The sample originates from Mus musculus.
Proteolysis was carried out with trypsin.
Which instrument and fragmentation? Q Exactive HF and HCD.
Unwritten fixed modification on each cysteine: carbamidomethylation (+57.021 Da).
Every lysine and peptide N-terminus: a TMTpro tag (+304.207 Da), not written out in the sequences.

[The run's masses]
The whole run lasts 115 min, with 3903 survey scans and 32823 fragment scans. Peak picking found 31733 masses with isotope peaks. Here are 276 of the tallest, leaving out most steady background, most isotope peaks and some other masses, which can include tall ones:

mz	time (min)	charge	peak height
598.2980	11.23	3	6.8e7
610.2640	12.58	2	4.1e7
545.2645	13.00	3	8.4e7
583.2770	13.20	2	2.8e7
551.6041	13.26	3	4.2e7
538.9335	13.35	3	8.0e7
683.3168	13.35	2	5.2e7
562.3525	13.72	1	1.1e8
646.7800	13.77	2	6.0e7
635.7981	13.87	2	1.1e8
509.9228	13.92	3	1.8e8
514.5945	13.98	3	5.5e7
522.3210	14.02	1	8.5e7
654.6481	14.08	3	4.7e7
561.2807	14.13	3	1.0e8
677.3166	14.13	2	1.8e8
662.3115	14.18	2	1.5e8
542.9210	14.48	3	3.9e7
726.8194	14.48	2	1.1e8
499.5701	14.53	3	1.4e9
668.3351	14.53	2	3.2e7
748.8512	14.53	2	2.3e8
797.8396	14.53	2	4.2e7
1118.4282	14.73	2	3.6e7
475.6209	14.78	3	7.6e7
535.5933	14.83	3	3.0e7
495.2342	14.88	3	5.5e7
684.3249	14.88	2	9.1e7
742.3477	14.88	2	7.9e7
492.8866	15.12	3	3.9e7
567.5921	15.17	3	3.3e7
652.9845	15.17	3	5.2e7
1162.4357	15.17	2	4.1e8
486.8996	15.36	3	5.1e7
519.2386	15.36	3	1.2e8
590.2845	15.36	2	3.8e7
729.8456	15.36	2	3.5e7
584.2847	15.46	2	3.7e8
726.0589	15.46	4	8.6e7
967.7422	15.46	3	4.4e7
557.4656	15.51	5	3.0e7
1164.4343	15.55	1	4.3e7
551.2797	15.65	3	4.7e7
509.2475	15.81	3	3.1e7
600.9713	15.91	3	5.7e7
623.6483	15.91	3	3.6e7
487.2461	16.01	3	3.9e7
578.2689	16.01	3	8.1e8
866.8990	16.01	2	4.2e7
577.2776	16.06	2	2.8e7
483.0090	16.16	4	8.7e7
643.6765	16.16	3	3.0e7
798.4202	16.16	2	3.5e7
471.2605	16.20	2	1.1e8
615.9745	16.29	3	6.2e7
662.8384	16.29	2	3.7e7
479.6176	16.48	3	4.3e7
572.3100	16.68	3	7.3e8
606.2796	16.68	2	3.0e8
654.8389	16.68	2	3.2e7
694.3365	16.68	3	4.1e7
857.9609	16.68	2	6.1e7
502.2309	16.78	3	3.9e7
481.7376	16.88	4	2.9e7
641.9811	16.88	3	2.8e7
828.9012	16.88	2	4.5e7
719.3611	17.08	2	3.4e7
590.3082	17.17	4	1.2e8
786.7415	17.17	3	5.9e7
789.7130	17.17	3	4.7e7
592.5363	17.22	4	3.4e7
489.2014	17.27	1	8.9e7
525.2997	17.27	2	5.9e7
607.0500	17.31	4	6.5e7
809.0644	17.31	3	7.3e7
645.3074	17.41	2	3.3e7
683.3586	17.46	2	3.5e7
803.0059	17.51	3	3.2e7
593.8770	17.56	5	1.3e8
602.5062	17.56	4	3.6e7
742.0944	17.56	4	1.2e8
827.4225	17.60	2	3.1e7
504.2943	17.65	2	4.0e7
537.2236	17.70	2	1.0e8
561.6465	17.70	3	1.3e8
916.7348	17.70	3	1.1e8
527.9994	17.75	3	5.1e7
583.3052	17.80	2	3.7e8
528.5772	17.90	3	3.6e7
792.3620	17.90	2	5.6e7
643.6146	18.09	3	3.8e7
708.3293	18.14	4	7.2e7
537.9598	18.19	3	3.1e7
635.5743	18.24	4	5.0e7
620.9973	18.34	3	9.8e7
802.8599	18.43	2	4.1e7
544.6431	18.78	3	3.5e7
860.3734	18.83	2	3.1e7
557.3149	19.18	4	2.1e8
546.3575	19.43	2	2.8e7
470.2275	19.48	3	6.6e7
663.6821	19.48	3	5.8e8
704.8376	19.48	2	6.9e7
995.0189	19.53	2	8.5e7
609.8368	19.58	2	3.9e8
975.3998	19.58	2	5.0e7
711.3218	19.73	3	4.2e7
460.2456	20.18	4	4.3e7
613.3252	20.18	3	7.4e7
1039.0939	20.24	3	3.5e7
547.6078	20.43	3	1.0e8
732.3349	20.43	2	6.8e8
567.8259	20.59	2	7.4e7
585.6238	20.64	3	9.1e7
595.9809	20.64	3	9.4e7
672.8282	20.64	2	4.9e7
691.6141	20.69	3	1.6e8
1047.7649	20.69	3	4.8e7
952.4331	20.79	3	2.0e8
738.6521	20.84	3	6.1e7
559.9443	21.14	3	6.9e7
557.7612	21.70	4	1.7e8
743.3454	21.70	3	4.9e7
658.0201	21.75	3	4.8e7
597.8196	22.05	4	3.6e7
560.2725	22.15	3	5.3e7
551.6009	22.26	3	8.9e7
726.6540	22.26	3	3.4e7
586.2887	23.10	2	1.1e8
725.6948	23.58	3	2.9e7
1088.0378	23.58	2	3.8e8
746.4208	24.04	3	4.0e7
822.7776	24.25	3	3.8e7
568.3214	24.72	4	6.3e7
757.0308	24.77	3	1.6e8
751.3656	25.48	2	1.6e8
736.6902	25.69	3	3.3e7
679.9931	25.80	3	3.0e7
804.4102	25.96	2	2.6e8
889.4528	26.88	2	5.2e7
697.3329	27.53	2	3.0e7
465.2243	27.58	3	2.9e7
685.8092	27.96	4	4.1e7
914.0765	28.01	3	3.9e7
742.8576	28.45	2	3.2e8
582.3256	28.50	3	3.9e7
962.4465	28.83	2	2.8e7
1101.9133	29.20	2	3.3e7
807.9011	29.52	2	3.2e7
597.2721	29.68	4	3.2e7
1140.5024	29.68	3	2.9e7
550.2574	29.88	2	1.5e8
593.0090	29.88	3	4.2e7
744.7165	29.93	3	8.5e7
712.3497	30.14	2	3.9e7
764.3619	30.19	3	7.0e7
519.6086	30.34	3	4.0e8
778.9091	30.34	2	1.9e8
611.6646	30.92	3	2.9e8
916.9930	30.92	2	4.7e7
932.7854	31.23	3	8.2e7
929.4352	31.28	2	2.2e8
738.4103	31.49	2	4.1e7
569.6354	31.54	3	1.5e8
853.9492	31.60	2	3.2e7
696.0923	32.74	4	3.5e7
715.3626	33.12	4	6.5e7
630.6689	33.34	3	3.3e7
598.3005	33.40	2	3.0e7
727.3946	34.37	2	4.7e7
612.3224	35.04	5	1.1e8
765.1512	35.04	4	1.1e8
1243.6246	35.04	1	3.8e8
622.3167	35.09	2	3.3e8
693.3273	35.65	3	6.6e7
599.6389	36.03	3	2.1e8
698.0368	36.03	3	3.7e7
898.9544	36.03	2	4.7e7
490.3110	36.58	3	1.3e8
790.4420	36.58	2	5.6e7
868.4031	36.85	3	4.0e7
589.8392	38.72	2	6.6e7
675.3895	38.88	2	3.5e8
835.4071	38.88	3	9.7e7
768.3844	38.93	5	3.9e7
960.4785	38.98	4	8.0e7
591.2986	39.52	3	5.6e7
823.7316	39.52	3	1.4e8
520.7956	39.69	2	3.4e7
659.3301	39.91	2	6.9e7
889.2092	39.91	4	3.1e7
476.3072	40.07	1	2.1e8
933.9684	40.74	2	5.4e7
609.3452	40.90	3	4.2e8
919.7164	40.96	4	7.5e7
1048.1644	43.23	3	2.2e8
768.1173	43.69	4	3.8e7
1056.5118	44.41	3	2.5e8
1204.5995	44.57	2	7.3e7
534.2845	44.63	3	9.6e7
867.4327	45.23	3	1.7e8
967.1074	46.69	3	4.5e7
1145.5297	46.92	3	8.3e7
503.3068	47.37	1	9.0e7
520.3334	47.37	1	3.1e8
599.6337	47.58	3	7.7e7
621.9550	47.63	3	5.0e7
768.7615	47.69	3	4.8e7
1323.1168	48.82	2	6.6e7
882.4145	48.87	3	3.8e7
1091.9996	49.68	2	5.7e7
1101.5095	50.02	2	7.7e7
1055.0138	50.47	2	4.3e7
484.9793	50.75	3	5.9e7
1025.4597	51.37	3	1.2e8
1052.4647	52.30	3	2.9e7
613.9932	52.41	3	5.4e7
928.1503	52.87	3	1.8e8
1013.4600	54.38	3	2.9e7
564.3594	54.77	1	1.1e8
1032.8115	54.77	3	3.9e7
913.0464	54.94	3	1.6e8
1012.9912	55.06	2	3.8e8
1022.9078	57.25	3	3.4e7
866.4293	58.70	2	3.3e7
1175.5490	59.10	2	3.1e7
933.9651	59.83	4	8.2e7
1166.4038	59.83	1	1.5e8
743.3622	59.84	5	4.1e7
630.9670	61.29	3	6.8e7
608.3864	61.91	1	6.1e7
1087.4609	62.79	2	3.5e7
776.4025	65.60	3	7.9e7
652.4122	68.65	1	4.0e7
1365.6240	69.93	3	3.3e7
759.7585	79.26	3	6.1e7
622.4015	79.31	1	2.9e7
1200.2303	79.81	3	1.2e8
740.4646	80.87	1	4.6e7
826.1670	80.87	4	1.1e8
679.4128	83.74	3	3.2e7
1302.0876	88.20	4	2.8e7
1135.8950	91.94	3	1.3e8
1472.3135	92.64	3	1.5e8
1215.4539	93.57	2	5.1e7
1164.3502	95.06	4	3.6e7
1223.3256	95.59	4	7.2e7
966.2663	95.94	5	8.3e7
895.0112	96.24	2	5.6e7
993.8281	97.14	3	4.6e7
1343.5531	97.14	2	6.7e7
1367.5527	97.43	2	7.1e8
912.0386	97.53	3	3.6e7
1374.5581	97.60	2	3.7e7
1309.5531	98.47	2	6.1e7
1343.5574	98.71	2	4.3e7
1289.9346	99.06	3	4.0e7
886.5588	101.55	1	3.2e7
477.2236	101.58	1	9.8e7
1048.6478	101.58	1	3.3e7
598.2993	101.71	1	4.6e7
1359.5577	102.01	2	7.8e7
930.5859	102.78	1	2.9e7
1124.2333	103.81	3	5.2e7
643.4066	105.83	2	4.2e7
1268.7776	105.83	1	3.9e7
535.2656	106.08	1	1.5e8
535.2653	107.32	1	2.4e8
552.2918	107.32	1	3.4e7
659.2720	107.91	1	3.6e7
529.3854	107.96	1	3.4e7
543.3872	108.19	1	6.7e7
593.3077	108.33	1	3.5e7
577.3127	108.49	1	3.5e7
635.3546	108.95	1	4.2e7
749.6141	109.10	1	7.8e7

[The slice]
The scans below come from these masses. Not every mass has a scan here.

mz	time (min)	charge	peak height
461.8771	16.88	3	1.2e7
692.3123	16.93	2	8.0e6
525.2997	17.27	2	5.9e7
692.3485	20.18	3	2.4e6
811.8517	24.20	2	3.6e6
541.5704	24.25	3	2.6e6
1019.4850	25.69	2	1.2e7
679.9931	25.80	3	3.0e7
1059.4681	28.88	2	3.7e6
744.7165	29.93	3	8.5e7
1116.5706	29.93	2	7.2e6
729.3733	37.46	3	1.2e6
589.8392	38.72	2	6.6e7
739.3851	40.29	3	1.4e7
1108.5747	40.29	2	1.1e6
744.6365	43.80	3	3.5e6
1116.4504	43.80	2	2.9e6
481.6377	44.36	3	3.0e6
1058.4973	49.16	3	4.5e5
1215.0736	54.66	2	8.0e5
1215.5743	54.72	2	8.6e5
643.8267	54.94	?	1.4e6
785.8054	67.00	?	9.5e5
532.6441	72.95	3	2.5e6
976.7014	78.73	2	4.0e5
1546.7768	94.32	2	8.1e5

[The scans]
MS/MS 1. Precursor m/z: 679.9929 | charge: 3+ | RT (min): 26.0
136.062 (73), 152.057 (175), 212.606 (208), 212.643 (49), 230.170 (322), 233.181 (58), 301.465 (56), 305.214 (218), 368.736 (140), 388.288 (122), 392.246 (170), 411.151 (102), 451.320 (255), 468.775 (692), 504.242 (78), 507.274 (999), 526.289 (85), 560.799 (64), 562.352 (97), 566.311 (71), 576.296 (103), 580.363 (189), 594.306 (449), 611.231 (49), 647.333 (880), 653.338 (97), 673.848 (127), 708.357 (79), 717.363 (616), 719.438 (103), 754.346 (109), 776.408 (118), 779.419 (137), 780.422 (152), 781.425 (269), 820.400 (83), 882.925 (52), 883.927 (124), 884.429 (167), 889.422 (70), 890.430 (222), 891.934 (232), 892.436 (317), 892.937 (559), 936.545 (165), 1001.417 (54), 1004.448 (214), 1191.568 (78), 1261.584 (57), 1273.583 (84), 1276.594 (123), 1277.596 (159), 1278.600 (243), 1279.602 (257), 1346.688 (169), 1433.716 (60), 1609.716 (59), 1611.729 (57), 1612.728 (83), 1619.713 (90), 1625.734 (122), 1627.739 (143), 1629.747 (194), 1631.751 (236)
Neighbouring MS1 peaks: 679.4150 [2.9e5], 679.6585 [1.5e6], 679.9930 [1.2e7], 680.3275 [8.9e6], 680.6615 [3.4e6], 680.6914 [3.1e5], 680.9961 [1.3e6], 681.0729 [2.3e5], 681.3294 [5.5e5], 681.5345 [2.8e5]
Suggested sequence: DSSRS(+79.97)SFRSHFSPR as its M+1 isotope (0.10) / DSSRSSFRS(+79.97)HFSPR as its M+1 isotope (0.05) / DSSRSS(+79.97)FRSHFSPR as its M+1 isotope (0.05) / DSS(+79.97)RSSFRSHFSPR as its M+1 isotope (0.05)
The fragments leave the site open.
Assigned peaks (top candidate):
507.27,b2+
717.36,b10-H3PO4++
594.31,b3+
305.21,whole tag
1004.45,b6+
392.25,a1+
576.30,b3-H2O+
566.31,a3+
1433.72,b10-H3PO4+
882.93,b13-H3PO4++

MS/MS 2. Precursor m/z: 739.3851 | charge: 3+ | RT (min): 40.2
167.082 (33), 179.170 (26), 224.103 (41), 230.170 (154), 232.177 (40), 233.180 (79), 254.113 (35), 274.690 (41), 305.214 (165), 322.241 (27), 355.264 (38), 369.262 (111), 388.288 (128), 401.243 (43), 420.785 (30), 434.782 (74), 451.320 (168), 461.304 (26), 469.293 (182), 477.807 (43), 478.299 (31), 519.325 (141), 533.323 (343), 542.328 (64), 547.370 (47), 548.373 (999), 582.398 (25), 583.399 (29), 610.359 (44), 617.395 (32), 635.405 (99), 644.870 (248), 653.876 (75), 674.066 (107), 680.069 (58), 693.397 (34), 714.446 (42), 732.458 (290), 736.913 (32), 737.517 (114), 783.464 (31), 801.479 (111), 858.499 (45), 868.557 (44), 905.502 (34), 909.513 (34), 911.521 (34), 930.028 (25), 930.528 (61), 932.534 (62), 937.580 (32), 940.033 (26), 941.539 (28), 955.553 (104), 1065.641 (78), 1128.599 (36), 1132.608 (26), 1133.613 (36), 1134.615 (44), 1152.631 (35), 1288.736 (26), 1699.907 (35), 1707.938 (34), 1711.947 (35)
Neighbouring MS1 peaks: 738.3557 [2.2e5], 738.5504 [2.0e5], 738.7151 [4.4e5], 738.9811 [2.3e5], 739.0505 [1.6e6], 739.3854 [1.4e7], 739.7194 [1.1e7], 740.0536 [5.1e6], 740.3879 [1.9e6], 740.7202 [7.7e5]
Suggested sequence: KMS(+79.97)QPGS(+79.97)PSPK (0.95)
Assigned peaks:
548.37,y2+
533.32,b4-H3PO4++
732.46,y4+
469.29,b3-H3PO4++
451.32,y1+
305.21,whole tag
737.52,b1+
369.26,b1++
801.48,y5-H3PO4+
955.55,y7-H3PO4+
635.41,y3+
1065.64,b4-H3PO4+
434.78,b2++
858.50,y6-H3PO4+
868.56,b2+
610.36,b6-H3PO4++
401.24,y5-H3PO4++
714.45,y4-H2O+
274.69,y2++
617.40,y3-H2O+
937.58,b3-H3PO4+

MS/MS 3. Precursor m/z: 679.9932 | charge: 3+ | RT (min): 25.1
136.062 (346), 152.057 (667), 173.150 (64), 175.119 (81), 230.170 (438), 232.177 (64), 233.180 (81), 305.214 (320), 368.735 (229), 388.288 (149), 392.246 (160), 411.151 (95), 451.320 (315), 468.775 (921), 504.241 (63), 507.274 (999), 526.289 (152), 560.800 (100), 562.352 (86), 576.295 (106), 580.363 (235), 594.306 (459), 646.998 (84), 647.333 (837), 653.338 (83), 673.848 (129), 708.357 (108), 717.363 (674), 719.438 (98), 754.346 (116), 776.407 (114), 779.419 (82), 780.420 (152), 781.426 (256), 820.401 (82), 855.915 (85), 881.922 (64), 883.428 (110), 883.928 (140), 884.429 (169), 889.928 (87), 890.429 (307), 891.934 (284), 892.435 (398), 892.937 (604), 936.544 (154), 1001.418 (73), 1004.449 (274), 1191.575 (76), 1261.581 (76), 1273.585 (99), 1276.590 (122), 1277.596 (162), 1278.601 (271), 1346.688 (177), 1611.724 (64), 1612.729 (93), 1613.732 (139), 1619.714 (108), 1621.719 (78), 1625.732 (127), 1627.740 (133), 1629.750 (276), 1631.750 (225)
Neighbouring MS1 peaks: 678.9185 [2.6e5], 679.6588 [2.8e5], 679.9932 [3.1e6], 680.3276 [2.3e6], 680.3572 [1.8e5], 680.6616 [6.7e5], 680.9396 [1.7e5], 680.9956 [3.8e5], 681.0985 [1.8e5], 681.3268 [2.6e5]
Suggested sequence: DSSRS(+79.97)SFRSHFSPR as its M+1 isotope (0.10) / DSSRSS(+79.97)FRSHFSPR as its M+1 isotope (0.10) / DSSRSSFRS(+79.97)HFSPR as its M+1 isotope (0.05) / DSS(+79.97)RSSFRSHFSPR as its M+1 isotope (0.05)
The fragments leave the site open.
Assigned peaks (top candidate):
507.27,b2+
647.33,p-H3PO4+++ isotope
717.36,b10-H3PO4++
594.31,b3+
305.21,whole tag
1004.45,b6+
392.25,a1+
576.30,b3-H2O+
647.00,p-H3PO4+++
175.12,y1+

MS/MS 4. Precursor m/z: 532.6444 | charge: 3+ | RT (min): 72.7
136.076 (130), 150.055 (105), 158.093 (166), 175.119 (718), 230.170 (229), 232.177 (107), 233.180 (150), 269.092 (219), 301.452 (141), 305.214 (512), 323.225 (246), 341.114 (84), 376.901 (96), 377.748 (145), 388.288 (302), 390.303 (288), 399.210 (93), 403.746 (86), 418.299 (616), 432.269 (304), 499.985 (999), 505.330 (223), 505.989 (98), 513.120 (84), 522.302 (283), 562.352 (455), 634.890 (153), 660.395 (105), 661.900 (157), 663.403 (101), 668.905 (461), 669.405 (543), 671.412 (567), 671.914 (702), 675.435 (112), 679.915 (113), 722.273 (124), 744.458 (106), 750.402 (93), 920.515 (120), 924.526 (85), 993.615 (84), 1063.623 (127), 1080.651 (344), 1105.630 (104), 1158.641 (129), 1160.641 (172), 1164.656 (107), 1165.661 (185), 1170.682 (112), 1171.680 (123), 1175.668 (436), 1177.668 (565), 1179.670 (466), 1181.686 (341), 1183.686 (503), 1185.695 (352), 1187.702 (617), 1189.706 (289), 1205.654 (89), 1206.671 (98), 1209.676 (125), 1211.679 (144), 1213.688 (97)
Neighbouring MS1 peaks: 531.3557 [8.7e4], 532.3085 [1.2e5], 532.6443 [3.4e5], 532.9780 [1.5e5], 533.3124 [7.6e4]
Suggested sequence: LSGLS(+79.97)FKR (0.85)
Assigned peaks:
499.99,p-H3PO4+++
175.12,y1+
418.30,b1+
305.21,whole tag
562.35,b3+
1080.65,y7-H3PO4+
390.30,a1+
505.33,b2+
158.09,y1-NH3+
377.75,y3++
675.44,b4+
744.46,b5-H3PO4+
993.62,y6-H3PO4+

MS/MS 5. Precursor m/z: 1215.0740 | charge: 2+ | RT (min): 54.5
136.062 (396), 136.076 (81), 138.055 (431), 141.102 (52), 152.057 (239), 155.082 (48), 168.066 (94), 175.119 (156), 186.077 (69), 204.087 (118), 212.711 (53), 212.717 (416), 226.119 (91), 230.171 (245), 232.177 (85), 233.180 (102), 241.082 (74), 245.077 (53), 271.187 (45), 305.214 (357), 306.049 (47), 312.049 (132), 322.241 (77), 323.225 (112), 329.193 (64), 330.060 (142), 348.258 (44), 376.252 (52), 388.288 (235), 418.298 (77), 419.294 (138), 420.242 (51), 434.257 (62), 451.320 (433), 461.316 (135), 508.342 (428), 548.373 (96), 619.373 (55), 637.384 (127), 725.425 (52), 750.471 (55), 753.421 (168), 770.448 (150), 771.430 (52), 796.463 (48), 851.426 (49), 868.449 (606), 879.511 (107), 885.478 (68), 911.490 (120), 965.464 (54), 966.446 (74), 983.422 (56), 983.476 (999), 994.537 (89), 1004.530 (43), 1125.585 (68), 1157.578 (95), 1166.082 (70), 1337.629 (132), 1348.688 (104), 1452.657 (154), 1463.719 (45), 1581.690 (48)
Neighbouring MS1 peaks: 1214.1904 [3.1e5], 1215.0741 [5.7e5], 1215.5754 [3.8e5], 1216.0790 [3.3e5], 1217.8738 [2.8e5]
Suggested sequence: RYEDDGIS(+79.97)DDEIEGK (0.99)
Assigned peaks:
983.48,b5+
868.45,b4+
451.32,y1+
508.34,y2+
305.21,whole tag
753.42,b3+
1452.66,b10-H3PO4+
461.32,b1+
1337.63,b9-H3PO4+
637.38,y3+
879.51,y5+
1348.69,y10-H3PO4+
994.54,y6+
136.08,imm. Y
966.45,b5-NH3+
1166.08,p-H3PO4++
750.47,y4+
619.37,y3-H2O+
965.46,b5-H2O+
245.08,ED internal
725.43,a3+
851.43,b4-NH3+
1581.69,b11-H3PO4+
1463.72,y11-H3PO4+

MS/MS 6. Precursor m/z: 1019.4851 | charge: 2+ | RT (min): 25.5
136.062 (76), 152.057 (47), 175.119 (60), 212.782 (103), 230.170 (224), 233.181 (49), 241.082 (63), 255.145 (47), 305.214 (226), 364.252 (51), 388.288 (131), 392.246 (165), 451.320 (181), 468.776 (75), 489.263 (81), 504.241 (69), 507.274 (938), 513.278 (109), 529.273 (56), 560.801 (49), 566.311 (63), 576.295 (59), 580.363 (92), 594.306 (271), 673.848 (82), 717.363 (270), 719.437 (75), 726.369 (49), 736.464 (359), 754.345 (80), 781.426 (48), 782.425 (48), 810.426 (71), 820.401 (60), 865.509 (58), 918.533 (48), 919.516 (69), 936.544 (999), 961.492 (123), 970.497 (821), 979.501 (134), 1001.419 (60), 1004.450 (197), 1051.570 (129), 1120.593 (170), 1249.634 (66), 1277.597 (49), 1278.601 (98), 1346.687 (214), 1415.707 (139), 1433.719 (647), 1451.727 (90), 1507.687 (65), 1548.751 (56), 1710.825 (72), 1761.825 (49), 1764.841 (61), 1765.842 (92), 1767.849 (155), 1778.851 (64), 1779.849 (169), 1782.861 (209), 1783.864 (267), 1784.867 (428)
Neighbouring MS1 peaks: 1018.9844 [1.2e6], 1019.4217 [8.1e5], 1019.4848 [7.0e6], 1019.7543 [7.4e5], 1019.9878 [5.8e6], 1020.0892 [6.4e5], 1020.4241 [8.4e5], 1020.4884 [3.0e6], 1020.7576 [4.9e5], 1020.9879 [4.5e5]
Suggested sequence: DSSRSSFRSHFS(+79.97)PR as its M+1 isotope (0.45) / DSSRSS(+79.97)FRSHFSPR as its M+1 isotope (0.05) / DSSRS(+79.97)SFRSHFSPR as its M+1 isotope (0.05)
The fragments leave the site open.
Assigned peaks (top candidate):
507.27,b2+
1433.72,b10-H2O+
594.31,b3+
717.36,b10-H2O++
305.21,whole tag
392.25,a1+
1451.73,b10+
489.26,b2-H2O+
566.31,a3+
175.12,y1+
576.30,b3-H2O+
726.37,b10++
255.15,y2-NH3+

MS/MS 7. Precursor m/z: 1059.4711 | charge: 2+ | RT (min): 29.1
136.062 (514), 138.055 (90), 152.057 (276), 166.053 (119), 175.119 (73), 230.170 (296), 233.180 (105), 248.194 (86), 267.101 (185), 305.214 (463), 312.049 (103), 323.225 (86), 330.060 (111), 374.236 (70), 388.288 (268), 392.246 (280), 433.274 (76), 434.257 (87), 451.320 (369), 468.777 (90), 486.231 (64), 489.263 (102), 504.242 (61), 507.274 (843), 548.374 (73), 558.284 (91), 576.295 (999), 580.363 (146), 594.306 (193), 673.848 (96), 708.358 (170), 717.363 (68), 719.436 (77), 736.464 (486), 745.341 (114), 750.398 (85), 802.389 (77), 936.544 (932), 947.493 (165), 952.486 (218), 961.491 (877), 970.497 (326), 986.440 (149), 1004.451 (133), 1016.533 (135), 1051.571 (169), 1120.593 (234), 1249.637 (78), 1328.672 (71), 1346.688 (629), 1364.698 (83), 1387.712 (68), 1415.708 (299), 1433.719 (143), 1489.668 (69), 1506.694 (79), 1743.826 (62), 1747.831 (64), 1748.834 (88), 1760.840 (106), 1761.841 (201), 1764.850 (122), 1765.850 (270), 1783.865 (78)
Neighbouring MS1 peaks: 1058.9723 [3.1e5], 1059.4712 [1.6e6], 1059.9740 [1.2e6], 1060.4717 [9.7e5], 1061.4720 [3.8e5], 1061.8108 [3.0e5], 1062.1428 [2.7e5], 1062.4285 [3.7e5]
Suggested sequence: DSSRS(+79.97)SFRSHFS(+79.97)PR as its M+1 isotope (0.25) / DSSRSS(+79.97)FRSHFS(+79.97)PR as its M+1 isotope (0.25) / DSSRSSFRS(+79.97)HFS(+79.97)PR as its M+1 isotope (0.10)
The fragments leave the site open.
Assigned peaks (top candidate):
576.30,b3-H2O+
507.27,b2+
305.21,whole tag
392.25,a1+
594.31,b3+
1433.72,b10-H3PO4+
489.26,b2-H2O+
175.12,y1+
717.36,b10-H3PO4++

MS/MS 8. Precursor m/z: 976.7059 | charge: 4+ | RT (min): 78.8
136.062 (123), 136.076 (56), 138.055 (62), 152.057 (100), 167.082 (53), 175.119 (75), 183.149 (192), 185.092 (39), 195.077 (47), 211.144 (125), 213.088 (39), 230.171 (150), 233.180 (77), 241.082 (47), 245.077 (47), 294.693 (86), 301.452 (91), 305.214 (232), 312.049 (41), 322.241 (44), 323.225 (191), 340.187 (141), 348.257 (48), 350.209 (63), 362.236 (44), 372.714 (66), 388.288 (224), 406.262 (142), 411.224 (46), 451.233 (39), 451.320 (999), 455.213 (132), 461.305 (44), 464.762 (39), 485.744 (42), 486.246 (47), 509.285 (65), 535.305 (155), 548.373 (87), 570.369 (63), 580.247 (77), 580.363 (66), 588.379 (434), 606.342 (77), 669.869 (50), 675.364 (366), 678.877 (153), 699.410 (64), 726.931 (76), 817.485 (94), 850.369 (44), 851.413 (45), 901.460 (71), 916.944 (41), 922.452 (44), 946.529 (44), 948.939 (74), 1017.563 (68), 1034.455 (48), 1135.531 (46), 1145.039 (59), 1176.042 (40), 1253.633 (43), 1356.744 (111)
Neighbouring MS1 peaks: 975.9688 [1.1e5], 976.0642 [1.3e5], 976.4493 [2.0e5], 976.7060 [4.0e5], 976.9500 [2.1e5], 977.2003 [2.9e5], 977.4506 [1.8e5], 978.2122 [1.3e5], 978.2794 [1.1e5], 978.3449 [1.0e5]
Suggested sequence: TEAS(+79.97)PESMLS(+79.97)PSHGSNLIEDPLEAETQHK as its M+1 isotope (0.50) / TEAS(+79.97)PES(+79.97)MLSPSHGSNLIEDPLEAETQHK as its M+1 isotope (0.20) / TEAS(+79.97)PESMLSPS(+79.97)HGSNLIEDPLEAETQHK as its M+1 isotope (0.10) / TEAS(+79.97)PESMLSPSHGS(+79.97)NLIEDPLEAETQHK as its M+1 isotope (0.10)
The fragments leave the site open.
Assigned peaks (top candidate):
451.32,y1+
588.38,y2+
675.36,b4-H3PO4+
305.21,whole tag
183.15,PL-CO internal
535.31,b2+
678.88,y9++
406.26,b1+
340.19,PLE internal
455.21,IEDP internal
211.14,PL internal
1356.74,y9+
817.49,y4+
294.69,y2++
580.25,PSHGSN internal
606.34,b3+
901.46,b6-H3PO4+
1017.56,y6+
509.29,y6++
699.41,y3-NH3+
570.37,y2-H2O+
350.21,y3-NH3++
167.08,PS-H2O internal
669.87,y9-H2O++
245.08,ED internal
411.22,PLEA internal
946.53,y5+
464.76,y5-H2O++
213.09,DP internal
185.09,PS internal

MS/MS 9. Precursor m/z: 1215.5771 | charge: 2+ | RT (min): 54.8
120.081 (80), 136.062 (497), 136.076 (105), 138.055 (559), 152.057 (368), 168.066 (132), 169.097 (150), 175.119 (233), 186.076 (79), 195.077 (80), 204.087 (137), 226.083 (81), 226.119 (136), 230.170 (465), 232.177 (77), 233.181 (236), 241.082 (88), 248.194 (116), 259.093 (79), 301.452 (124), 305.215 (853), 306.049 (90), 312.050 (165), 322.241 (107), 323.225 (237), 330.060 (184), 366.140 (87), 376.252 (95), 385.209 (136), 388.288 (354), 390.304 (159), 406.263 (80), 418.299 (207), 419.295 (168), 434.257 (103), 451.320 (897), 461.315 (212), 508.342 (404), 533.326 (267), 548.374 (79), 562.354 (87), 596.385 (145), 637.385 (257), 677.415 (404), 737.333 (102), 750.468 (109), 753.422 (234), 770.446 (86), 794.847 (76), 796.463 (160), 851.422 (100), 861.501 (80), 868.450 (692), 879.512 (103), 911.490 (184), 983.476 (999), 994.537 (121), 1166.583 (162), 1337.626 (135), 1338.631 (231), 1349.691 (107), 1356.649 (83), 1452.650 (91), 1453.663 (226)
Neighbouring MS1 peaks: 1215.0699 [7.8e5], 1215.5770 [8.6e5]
Suggested sequence: RYEDDGIS(+79.97)DDEIEGK as its M+1 isotope (0.99)
Assigned peaks:
983.48,b5+
451.32,y1+
305.22,whole tag
868.45,b4+
508.34,y2+
637.39,y3+
753.42,b3+
1338.63,b9-H3PO4+ isotope
1453.66,b10-H3PO4+ isotope
461.32,b1+
596.39,a2+
1337.63,b9-H3PO4+
994.54,y6+
750.47,y4+
136.08,imm. Y
879.51,y5+
851.42,b4-NH3+
1452.65,b10-H3PO4+
861.50,y5-H2O+

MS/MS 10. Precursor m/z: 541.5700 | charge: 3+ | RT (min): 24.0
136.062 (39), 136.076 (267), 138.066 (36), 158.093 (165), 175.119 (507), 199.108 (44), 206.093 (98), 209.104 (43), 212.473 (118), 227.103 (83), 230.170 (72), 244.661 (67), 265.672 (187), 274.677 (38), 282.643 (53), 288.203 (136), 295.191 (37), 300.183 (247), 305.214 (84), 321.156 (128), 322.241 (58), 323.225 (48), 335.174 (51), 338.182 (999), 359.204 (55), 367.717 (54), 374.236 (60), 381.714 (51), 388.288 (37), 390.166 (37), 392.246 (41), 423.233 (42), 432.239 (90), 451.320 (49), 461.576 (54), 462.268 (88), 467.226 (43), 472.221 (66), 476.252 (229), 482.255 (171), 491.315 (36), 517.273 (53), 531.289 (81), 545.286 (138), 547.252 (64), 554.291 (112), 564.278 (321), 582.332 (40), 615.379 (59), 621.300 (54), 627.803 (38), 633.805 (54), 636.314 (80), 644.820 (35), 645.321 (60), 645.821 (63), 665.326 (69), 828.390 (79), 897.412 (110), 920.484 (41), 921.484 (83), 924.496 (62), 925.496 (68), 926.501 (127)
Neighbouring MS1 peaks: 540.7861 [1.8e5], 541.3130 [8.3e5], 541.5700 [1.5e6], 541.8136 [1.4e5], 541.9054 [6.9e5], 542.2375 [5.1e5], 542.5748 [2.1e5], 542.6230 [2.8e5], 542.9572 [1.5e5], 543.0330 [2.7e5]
Suggested sequence: S(+79.97)RS(+79.97)YTPEYR (0.90)
Assigned peaks:
338.18,y2+
175.12,y1+
564.28,y4+
136.08,imm. Y
265.67,b2-H3PO4++
158.09,y1-NH3+
321.16,y2-NH3+
897.41,y7-H3PO4+
305.21,whole tag
227.10,PE internal
828.39,y6+
665.33,y5+
547.25,y4-NH3+
282.64,y4++
199.11,TP internal
467.23,y3+
390.17,PEY internal

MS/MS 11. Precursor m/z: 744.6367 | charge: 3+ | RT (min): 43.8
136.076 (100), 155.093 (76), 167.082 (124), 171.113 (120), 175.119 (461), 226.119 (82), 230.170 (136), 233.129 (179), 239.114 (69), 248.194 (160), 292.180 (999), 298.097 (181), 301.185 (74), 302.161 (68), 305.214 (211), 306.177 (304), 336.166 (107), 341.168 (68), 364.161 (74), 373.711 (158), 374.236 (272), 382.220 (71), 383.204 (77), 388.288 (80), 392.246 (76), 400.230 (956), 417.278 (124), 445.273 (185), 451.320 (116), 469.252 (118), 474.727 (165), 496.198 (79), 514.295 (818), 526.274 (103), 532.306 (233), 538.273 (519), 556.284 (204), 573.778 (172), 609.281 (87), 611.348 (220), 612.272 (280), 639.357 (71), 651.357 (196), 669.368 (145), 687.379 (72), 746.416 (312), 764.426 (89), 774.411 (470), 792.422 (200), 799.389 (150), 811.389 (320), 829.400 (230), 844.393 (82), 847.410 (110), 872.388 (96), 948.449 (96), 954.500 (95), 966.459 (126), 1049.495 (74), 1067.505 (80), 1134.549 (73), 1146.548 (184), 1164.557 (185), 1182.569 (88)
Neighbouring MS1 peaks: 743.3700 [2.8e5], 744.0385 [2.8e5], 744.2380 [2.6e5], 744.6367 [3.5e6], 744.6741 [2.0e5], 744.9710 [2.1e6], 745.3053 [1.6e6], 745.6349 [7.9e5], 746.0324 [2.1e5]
Suggested sequence: SAS(+79.97)PY(+79.97)PTHCLSS(+79.97)PQR (0.50) / S(+79.97)ASPY(+79.97)PTHCLSS(+79.97)PQR (0.20) / S(+79.97)AS(+79.97)PYPTHCLSS(+79.97)PQR (0.20)
The fragments leave the site open.
Assigned peaks (top candidate):
400.23,y3+
175.12,y1+
612.27,b3-H2O+
532.31,b3-H3PO4+
829.40,y7-H3PO4+
305.21,whole tag
556.28,y5-H3PO4+
445.27,b2-H2O+
1164.56,y10-H3PO4+
669.37,y6-H3PO4+
966.46,y8-H3PO4+
469.25,y4-H3PO4+
336.17,PTH internal
136.08,imm. Y
872.39,b5-H3PO4+
609.28,PTHCL internal
1067.51,y9-H3PO4+
496.20,PTHC internal
383.20,y3-NH3+
392.25,b1+
382.22,y3-H2O+

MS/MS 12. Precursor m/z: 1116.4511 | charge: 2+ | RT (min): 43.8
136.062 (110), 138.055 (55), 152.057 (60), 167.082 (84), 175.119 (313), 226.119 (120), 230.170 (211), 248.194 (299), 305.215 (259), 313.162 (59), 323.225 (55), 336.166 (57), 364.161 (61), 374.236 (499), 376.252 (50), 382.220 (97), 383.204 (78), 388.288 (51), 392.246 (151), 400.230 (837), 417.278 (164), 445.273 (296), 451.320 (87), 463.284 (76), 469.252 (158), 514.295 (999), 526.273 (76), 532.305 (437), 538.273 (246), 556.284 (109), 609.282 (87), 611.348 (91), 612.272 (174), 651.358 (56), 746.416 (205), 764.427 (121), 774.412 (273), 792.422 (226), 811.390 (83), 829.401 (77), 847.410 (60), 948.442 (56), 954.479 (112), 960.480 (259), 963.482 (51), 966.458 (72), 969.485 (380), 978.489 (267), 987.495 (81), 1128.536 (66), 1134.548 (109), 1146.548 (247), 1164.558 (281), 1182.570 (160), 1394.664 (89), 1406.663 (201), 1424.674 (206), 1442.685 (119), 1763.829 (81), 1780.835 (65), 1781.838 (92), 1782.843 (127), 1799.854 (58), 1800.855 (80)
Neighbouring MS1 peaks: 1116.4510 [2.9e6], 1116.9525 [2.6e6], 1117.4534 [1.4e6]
Suggested sequence: SAS(+79.97)PYPT(+79.97)HCLSS(+79.97)PQR (0.40) / SAS(+79.97)PY(+79.97)PTHCLSS(+79.97)PQR (0.30) / S(+79.97)AS(+79.97)PYPTHCLSS(+79.97)PQR (0.25)
The fragments leave the site open.
Assigned peaks (top candidate):
400.23,y3+
532.31,b3-H3PO4+
175.12,y1+
445.27,b2-H2O+
305.22,whole tag
792.42,b5-H3PO4+
612.27,b3-H2O+
469.25,y4-H3PO4+
392.25,b1+
556.28,y5-H3PO4+
382.22,y3-H2O+
383.20,y3-NH3+
829.40,y7-H3PO4+
463.28,b2+
966.46,y8-H3PO4+

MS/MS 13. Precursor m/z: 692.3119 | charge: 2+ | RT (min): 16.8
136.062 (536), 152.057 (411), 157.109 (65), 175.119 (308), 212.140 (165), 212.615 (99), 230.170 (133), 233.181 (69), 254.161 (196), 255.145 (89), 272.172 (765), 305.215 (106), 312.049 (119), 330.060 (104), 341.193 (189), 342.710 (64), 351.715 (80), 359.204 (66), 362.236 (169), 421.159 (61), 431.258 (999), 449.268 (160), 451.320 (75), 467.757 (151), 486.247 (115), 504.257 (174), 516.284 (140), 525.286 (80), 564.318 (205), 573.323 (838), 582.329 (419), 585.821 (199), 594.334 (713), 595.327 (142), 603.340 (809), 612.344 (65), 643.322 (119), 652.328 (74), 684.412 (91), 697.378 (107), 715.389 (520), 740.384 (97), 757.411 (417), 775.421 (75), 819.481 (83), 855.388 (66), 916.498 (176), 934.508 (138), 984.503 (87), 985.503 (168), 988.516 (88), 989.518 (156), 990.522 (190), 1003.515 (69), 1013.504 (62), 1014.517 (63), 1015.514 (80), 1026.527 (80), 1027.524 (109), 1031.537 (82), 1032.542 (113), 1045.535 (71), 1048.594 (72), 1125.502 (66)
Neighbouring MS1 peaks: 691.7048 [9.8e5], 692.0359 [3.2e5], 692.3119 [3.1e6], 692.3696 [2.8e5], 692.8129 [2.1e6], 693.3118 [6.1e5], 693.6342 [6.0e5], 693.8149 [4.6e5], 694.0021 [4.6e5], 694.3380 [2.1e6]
Suggested sequence: GS(+79.97)PRYS(+79.97)PR (0.98)
Assigned peaks:
431.26,b2-H3PO4+
272.17,y2+
757.41,y6-H3PO4+
175.12,y1+
254.16,y2-H2O+
341.19,y3-H3PO4+
504.26,y4-H3PO4+
362.24,b1+
643.32,p-H3PO4++
305.22,whole tag
684.41,b4-H3PO4+
255.15,y2-NH3+
855.39,y6+
157.11,y1-H2O+
342.71,b4-H3PO4++
421.16,y3-H2O+

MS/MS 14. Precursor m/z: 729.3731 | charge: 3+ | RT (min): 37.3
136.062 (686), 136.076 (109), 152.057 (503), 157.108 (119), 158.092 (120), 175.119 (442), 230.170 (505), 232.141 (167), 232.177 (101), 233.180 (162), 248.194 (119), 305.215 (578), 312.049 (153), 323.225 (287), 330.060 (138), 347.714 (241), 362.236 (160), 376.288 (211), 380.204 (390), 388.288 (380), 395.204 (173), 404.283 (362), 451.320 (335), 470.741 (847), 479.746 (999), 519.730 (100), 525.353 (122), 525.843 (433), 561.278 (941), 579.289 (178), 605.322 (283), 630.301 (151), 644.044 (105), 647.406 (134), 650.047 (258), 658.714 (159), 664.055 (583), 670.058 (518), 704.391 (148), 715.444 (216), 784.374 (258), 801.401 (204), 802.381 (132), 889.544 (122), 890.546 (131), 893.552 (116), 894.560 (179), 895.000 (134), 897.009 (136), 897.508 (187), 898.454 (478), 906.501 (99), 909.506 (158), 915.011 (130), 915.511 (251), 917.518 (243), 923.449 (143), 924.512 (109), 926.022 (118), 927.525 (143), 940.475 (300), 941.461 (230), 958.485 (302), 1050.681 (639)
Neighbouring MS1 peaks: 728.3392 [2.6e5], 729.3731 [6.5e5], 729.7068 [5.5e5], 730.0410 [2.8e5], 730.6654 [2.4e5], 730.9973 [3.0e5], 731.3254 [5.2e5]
Suggested sequence: VKVDGPRS(+79.97)PS(+79.97)YGR (0.99)
Assigned peaks:
561.28,y5-H3PO4+
1050.68,b4+
305.22,whole tag
175.12,y1+
525.84,b4++
404.28,b1+
715.44,b8-H3PO4++
376.29,a1+
395.20,y3+
232.14,y2+
647.41,KVD internal
158.09,y1-NH3+
157.11,y1-H2O+
136.08,imm. Y
519.73,y9-H3PO4++

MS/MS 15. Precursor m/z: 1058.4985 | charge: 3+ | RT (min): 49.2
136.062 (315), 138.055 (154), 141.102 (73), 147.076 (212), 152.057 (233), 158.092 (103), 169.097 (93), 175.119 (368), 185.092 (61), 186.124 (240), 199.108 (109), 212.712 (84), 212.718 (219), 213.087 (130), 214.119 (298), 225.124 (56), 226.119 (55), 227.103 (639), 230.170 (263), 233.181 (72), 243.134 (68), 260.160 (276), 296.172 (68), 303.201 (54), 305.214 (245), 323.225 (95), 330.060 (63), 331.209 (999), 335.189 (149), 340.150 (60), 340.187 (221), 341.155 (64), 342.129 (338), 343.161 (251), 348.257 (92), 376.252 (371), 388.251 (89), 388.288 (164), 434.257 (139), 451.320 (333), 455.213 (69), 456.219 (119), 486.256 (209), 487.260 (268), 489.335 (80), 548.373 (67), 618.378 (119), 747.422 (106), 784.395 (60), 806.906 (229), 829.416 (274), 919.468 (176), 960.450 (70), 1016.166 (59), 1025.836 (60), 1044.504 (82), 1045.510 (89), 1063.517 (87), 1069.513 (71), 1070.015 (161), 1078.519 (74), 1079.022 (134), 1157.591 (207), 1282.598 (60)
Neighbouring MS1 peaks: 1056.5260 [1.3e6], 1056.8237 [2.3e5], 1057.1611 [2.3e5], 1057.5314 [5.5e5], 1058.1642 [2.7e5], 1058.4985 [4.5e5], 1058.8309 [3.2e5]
Suggested sequence: ALEEGDGSVSGSS(+79.97)PRSDISQPASQDGVR as its M+1 isotope (0.60) / ALEEGDGSVS(+79.97)GSSPRSDISQPASQDGVR as its M+1 isotope (0.15) / ALEEGDGSVSGS(+79.97)SPRSDISQPASQDGVR as its M+1 isotope (0.10)
The fragments leave the site open.
Assigned peaks (top candidate):
331.21,y3+
376.25,b1+
175.12,y1+
829.42,y8+
305.21,whole tag
806.91,y15++
1157.59,y11+
919.47,b6+
1079.02,y22-H3PO4++ isotope
456.22,PRSD internal
618.38,b3+
747.42,b4+
158.09,y1-NH3+
348.26,a1+
1045.51,b8-H2O+
1063.52,b8+
1044.50,y10+
489.34,b2+
1078.52,y22-H3PO4++

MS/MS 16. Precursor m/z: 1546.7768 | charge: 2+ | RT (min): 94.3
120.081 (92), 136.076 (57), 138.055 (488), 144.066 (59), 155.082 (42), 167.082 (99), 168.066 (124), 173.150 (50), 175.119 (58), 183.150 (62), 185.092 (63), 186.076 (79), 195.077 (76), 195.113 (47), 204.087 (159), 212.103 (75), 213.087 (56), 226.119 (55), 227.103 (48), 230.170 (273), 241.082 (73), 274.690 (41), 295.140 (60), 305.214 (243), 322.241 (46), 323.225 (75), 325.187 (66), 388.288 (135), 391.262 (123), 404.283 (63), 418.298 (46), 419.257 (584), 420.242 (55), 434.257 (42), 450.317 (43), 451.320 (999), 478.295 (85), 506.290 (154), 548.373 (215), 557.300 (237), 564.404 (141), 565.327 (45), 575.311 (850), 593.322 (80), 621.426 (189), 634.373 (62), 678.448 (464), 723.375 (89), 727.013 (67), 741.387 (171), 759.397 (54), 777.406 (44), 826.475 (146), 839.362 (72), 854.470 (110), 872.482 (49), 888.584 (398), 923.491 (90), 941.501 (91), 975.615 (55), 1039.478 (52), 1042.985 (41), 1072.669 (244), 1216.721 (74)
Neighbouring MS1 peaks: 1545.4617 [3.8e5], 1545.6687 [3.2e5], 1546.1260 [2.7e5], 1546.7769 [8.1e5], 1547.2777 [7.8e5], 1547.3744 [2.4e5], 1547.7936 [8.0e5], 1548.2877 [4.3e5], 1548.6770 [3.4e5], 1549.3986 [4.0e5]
Suggested sequence: NSSPSIS(+79.97)PNTSFASDGSPSPLGGIK (0.60) / NSS(+79.97)PSISPNTSFASDGSPSPLGGIK (0.20) / NSSPS(+79.97)ISPNTSFASDGSPSPLGGIK (0.15)
The fragments leave the site open.
Assigned peaks (top candidate):
451.32,y1+
575.31,b3-H2O+
419.26,b1+
678.45,y4+
888.58,y6+
1072.67,y8+
305.21,whole tag
621.43,y3+
506.29,b2+
564.40,y2+
391.26,a1+
167.08,SP-H2O internal
120.08,imm. F
478.30,a2+
593.32,b3+
212.10,PN internal
1216.72,y10+
325.19,PLGG internal
185.09,SP internal
975.62,y7+
759.40,b5-H2O+
1039.48,b7-H2O+
872.48,b6-H2O+
565.33,a3+
777.41,b5+

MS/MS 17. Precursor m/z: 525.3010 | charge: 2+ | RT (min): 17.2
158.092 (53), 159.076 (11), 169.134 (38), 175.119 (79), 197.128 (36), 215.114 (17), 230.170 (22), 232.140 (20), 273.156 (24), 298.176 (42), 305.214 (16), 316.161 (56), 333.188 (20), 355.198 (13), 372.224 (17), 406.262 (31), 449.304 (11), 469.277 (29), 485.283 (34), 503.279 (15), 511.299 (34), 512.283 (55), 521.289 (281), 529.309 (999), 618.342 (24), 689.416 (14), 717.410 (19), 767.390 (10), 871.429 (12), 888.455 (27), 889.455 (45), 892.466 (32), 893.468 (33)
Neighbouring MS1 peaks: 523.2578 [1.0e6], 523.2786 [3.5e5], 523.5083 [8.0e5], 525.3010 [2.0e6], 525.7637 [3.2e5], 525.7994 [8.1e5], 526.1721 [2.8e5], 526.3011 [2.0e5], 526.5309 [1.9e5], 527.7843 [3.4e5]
Suggested sequence: TDPVTGR (0.99)
Assigned peaks:
529.31,y5+
521.29,b2+
175.12,y1+
316.16,y3-NH3+
512.28,y5-NH3+
158.09,y1-NH3+
298.18,PVT internal
169.13,PV-CO internal
197.13,PV internal
511.30,y5-H2O+
406.26,b1+
618.34,b3+
333.19,y3+
232.14,y2+
717.41,b4+
215.11,y2-NH3+
305.21,whole tag
503.28,b2-H2O+
689.42,a4+
355.20,PVTG internal
159.08,TG internal

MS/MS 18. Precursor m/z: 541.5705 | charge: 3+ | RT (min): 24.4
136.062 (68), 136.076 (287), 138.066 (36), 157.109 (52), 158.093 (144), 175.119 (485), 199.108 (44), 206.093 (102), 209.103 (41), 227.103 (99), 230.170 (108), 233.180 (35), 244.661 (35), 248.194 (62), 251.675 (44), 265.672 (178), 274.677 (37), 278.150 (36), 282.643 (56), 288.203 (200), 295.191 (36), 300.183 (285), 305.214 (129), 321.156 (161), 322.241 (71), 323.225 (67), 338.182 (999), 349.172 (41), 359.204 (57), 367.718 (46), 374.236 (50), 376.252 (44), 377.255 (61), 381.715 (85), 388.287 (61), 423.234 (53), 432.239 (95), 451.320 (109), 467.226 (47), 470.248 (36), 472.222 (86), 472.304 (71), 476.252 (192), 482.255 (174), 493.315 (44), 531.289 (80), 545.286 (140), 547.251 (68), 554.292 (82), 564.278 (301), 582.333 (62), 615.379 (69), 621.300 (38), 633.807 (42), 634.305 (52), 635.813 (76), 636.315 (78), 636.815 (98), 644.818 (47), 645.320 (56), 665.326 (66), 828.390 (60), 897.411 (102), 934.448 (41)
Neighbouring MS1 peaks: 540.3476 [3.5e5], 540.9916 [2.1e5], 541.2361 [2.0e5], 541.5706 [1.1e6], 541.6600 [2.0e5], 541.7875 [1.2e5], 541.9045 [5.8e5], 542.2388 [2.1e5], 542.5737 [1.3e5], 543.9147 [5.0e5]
Same precursor as scan 10 and at about the same time. Shared peaks include that scan's y1+, y2+, y3+, y4+, y4++, y5+ and y6+.
Suggested sequence: S(+79.97)RS(+79.97)YTPEYR (0.99)
Assigned peaks:
338.18,y2+
175.12,y1+
564.28,y4+
136.08,imm. Y
265.67,b2-H3PO4++
321.16,y2-NH3+
158.09,y1-NH3+
305.21,whole tag
897.41,y7-H3PO4+
227.10,PE internal
547.25,y4-NH3+
665.33,y5+
828.39,y6+
282.64,y4++
157.11,y1-H2O+
467.23,y3+
199.11,TP internal
349.17,b3-H3PO4++

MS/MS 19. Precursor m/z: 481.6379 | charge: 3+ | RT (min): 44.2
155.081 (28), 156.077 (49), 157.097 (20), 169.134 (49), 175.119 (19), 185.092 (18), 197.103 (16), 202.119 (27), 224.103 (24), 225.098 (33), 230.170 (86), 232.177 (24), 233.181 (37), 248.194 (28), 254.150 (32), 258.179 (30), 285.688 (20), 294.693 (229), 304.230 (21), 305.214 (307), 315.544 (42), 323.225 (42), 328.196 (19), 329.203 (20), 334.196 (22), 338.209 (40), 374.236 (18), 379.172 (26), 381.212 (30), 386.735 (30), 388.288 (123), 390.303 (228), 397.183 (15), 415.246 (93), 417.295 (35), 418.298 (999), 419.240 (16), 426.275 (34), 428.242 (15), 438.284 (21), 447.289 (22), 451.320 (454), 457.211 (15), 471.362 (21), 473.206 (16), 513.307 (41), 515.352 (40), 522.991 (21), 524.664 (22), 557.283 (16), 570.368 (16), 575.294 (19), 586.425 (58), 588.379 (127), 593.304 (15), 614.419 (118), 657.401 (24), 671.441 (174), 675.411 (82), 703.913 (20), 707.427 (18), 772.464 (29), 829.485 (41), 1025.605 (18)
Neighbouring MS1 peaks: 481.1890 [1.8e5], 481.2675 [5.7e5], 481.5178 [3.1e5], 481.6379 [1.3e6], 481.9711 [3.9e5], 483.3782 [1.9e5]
Suggested sequence: LPVGPSHK (0.99)
Assigned peaks:
418.30,b1+
451.32,y1+
305.21,whole tag
294.69,y2++
390.30,a1+
671.44,b4+
588.38,y2+
614.42,b3+
415.25,y5++
675.41,y3+
586.43,a3+
829.49,y5+
513.31,y7++
515.35,b2+
338.21,y3++
225.10,SH internal
254.15,PVG internal
386.74,y4++
772.46,y4+
155.08,GP internal
379.17,GPSH internal
657.40,y3-H2O+
157.10,VG internal
329.20,y3-H2O++
575.29,PVGPSH internal
1025.61,y7+
185.09,PS internal
197.10,SH-CO internal
570.37,y2-H2O+

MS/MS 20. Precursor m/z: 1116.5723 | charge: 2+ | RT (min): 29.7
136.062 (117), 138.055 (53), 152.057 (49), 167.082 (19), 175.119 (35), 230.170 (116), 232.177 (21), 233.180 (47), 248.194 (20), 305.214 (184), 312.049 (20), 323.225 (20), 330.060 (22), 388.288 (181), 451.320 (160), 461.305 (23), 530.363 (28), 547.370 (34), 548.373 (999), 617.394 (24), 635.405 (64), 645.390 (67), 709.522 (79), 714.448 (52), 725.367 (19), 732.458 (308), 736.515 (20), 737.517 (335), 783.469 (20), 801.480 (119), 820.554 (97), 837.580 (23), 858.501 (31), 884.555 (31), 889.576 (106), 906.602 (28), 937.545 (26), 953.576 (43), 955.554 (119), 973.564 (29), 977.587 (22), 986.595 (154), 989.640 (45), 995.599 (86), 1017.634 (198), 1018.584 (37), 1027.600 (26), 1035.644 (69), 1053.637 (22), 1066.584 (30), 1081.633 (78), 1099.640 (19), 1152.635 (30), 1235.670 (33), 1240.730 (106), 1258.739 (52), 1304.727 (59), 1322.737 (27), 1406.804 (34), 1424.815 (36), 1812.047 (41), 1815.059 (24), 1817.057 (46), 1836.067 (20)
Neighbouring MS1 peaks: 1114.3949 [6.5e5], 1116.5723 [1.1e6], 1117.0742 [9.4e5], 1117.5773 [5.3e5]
Relative to scan 2, the neutral mass is about 16.00 Da heavier. Shared peaks include scan 2's b1+, y1+, y2+, y3+ and y4+. Shifted by that mass: scan 2's b2+ to 884.56.
Suggested sequence: KM(+15.99)S(+79.97)QPGS(+79.97)PSPK (0.95)
Assigned peaks:
548.37,y2+
737.52,b1+
732.46,y4+
305.21,whole tag
451.32,y1+
955.55,y7-H3PO4+
801.48,y5-H3PO4+
820.55,b2-CH4SO+
709.52,a1+
1081.63,b4-H3PO4+
635.41,y3+
714.45,y4-H2O+
953.58,b3-H3PO4+
884.56,b2+
858.50,y6-H3PO4+
530.36,y2-H2O+
617.39,y3-H2O+

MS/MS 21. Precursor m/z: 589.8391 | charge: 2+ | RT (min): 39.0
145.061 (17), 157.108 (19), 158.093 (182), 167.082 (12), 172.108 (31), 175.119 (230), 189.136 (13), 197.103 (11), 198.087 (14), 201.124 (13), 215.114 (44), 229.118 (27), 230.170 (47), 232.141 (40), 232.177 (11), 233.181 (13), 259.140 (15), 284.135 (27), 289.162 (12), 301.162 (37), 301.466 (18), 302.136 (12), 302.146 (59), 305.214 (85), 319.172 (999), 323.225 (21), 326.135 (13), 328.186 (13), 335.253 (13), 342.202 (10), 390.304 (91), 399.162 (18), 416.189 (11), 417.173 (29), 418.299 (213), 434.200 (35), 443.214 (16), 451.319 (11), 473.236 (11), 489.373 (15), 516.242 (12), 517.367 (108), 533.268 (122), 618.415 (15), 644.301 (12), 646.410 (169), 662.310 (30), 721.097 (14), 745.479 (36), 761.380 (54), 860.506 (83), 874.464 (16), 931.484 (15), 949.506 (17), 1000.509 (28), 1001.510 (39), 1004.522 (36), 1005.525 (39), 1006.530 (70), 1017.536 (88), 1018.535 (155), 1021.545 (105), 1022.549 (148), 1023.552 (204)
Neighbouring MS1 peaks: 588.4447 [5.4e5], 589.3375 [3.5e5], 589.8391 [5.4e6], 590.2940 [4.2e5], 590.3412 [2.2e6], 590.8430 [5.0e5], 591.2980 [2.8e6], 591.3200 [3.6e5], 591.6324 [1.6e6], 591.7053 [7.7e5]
Suggested sequence: LVEVDSGR (0.99)
Assigned peaks:
319.17,y3+
175.12,y1+
418.30,b1+
158.09,y1-NH3+
646.41,b3+
533.27,y5+
517.37,b2+
390.30,a1+
305.21,whole tag
860.51,b5+
302.15,y3-NH3+
761.38,y7+
215.11,y2-NH3+
232.14,y2+
301.16,y3-H2O+
745.48,b4+
434.20,y4+
662.31,y6+
417.17,y4-NH3+
229.12,VE internal
157.11,y1-H2O+
145.06,SG internal
443.21,VEVD internal
618.42,a3+
489.37,a2+
328.19,VEV internal
201.12,VE-CO internal
644.30,y6-H2O+
302.14,VDS internal
516.24,y5-NH3+
416.19,y4-H2O+

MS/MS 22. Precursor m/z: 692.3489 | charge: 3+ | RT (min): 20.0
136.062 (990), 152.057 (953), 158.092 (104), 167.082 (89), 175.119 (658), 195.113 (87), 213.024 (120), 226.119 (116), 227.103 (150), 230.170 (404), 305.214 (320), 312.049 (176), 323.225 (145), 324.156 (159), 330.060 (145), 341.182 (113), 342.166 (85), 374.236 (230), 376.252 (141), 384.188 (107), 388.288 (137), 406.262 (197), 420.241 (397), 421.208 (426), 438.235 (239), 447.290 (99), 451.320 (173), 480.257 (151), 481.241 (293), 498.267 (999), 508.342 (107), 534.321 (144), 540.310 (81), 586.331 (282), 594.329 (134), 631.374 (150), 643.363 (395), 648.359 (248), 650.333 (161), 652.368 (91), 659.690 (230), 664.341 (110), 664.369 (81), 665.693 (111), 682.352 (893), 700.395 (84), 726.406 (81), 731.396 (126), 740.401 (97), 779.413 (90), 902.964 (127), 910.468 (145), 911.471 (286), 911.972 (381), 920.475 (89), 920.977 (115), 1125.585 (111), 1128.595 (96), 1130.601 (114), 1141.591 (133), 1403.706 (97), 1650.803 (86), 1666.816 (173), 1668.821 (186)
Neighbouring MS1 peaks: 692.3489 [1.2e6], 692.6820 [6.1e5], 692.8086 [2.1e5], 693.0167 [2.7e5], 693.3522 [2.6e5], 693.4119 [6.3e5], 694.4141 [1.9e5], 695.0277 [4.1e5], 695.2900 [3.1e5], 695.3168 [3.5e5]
Suggested sequence: DTESGKS(+79.97)PSPPER (0.80) / DTES(+79.97)GKSPSPPER (0.10)
The fragments leave the site open.
Assigned peaks (top candidate):
498.27,y4+
682.35,y6+
175.12,y1+
420.24,b1+
305.21,whole tag
481.24,y4-NH3+
648.36,b7-H3PO4++
659.69,p-H3PO4+++
650.33,b3+
324.16,PPE internal
480.26,y4-H2O+
664.34,y6-H2O+
384.19,y3-NH3+
158.09,y1-NH3+
740.40,b9-H3PO4++
779.41,y12-H3PO4++
664.37,y10-H3PO4++

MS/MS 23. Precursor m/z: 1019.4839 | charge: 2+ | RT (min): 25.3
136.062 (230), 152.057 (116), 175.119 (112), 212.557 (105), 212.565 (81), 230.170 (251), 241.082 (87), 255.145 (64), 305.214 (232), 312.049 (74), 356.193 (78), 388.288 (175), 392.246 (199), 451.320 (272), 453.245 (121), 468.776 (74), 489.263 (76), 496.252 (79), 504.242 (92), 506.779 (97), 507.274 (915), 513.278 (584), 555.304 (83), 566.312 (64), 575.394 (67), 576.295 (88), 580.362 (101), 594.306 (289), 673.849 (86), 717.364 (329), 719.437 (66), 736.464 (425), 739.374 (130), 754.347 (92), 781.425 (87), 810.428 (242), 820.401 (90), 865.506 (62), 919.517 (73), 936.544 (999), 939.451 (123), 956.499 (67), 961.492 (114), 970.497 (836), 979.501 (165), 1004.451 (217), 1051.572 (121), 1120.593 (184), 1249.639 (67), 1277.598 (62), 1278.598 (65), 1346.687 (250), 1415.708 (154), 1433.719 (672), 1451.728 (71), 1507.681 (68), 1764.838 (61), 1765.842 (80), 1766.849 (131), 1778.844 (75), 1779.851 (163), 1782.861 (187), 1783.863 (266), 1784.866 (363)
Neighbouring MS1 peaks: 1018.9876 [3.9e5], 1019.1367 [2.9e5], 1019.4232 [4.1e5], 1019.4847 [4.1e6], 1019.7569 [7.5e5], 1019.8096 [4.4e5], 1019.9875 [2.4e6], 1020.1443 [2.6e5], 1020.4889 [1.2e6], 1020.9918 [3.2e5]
Suggested sequence: DSSRSSFRSHFS(+79.97)PR as its M+1 isotope (0.15) / DSSRSS(+79.97)FRSHFSPR as its M+1 isotope (0.15) / DSSRS(+79.97)SFRSHFSPR as its M+1 isotope (0.10) / DSSRSSFRS(+79.97)HFSPR as its M+1 isotope (0.10)
The fragments leave the site open.
Assigned peaks (top candidate):
507.27,b2+
1433.72,b10-H2O+
717.36,b10-H2O++
594.31,b3+
305.21,whole tag
392.25,a1+
175.12,y1+
820.40,b5-NH3+
576.30,b3-H2O+
489.26,b2-H2O+
1451.73,b10+
255.15,y2-NH3+
566.31,a3+

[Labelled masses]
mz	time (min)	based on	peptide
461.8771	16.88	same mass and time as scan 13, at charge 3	GS(+79.97)PRYS(+79.97)PR
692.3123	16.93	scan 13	GS(+79.97)PRYS(+79.97)PR
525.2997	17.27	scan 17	TDPVTGR
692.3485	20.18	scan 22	DTESGKS(+79.97)PSPPER (site uncertain)
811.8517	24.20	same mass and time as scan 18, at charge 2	S(+79.97)RS(+79.97)YTPEYR
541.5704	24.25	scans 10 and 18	S(+79.97)RS(+79.97)YTPEYR
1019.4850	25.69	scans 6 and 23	DSSRSSFRSHFS(+79.97)PR as its M+1 isotope (only a guess)
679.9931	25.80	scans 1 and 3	DSSRS(+79.97)SFRSHFSPR as its M+1 isotope (only a guess)
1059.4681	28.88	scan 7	DSSRS(+79.97)SFRSHFS(+79.97)PR as its M+1 isotope (only a guess)
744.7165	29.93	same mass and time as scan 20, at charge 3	KM(+15.99)S(+79.97)QPGS(+79.97)PSPK
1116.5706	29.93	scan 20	KM(+15.99)S(+79.97)QPGS(+79.97)PSPK
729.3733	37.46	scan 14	VKVDGPRS(+79.97)PS(+79.97)YGR
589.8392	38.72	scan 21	LVEVDSGR
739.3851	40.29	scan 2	KMS(+79.97)QPGS(+79.97)PSPK
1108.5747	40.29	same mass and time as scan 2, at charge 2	KMS(+79.97)QPGS(+79.97)PSPK
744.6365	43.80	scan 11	SAS(+79.97)PY(+79.97)PTHCLSS(+79.97)PQR (site uncertain)
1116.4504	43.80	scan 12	SAS(+79.97)PYPT(+79.97)HCLSS(+79.97)PQR (site uncertain)
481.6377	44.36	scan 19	LPVGPSHK
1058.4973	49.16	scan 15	ALEEGDGSVSGSS(+79.97)PRSDISQPASQDGVR as its M+1 isotope (site uncertain)
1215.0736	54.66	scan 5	RYEDDGIS(+79.97)DDEIEGK
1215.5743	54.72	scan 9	RYEDDGIS(+79.97)DDEIEGK as its M+1 isotope
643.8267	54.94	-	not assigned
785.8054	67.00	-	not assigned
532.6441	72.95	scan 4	LSGLS(+79.97)FKR
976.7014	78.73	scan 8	TEAS(+79.97)PESMLS(+79.97)PSHGSNLIEDPLEAETQHK as its M+1 isotope (site uncertain)
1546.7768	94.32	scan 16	NSSPSIS(+79.97)PNTSFASDGSPSPLGGIK (site uncertain)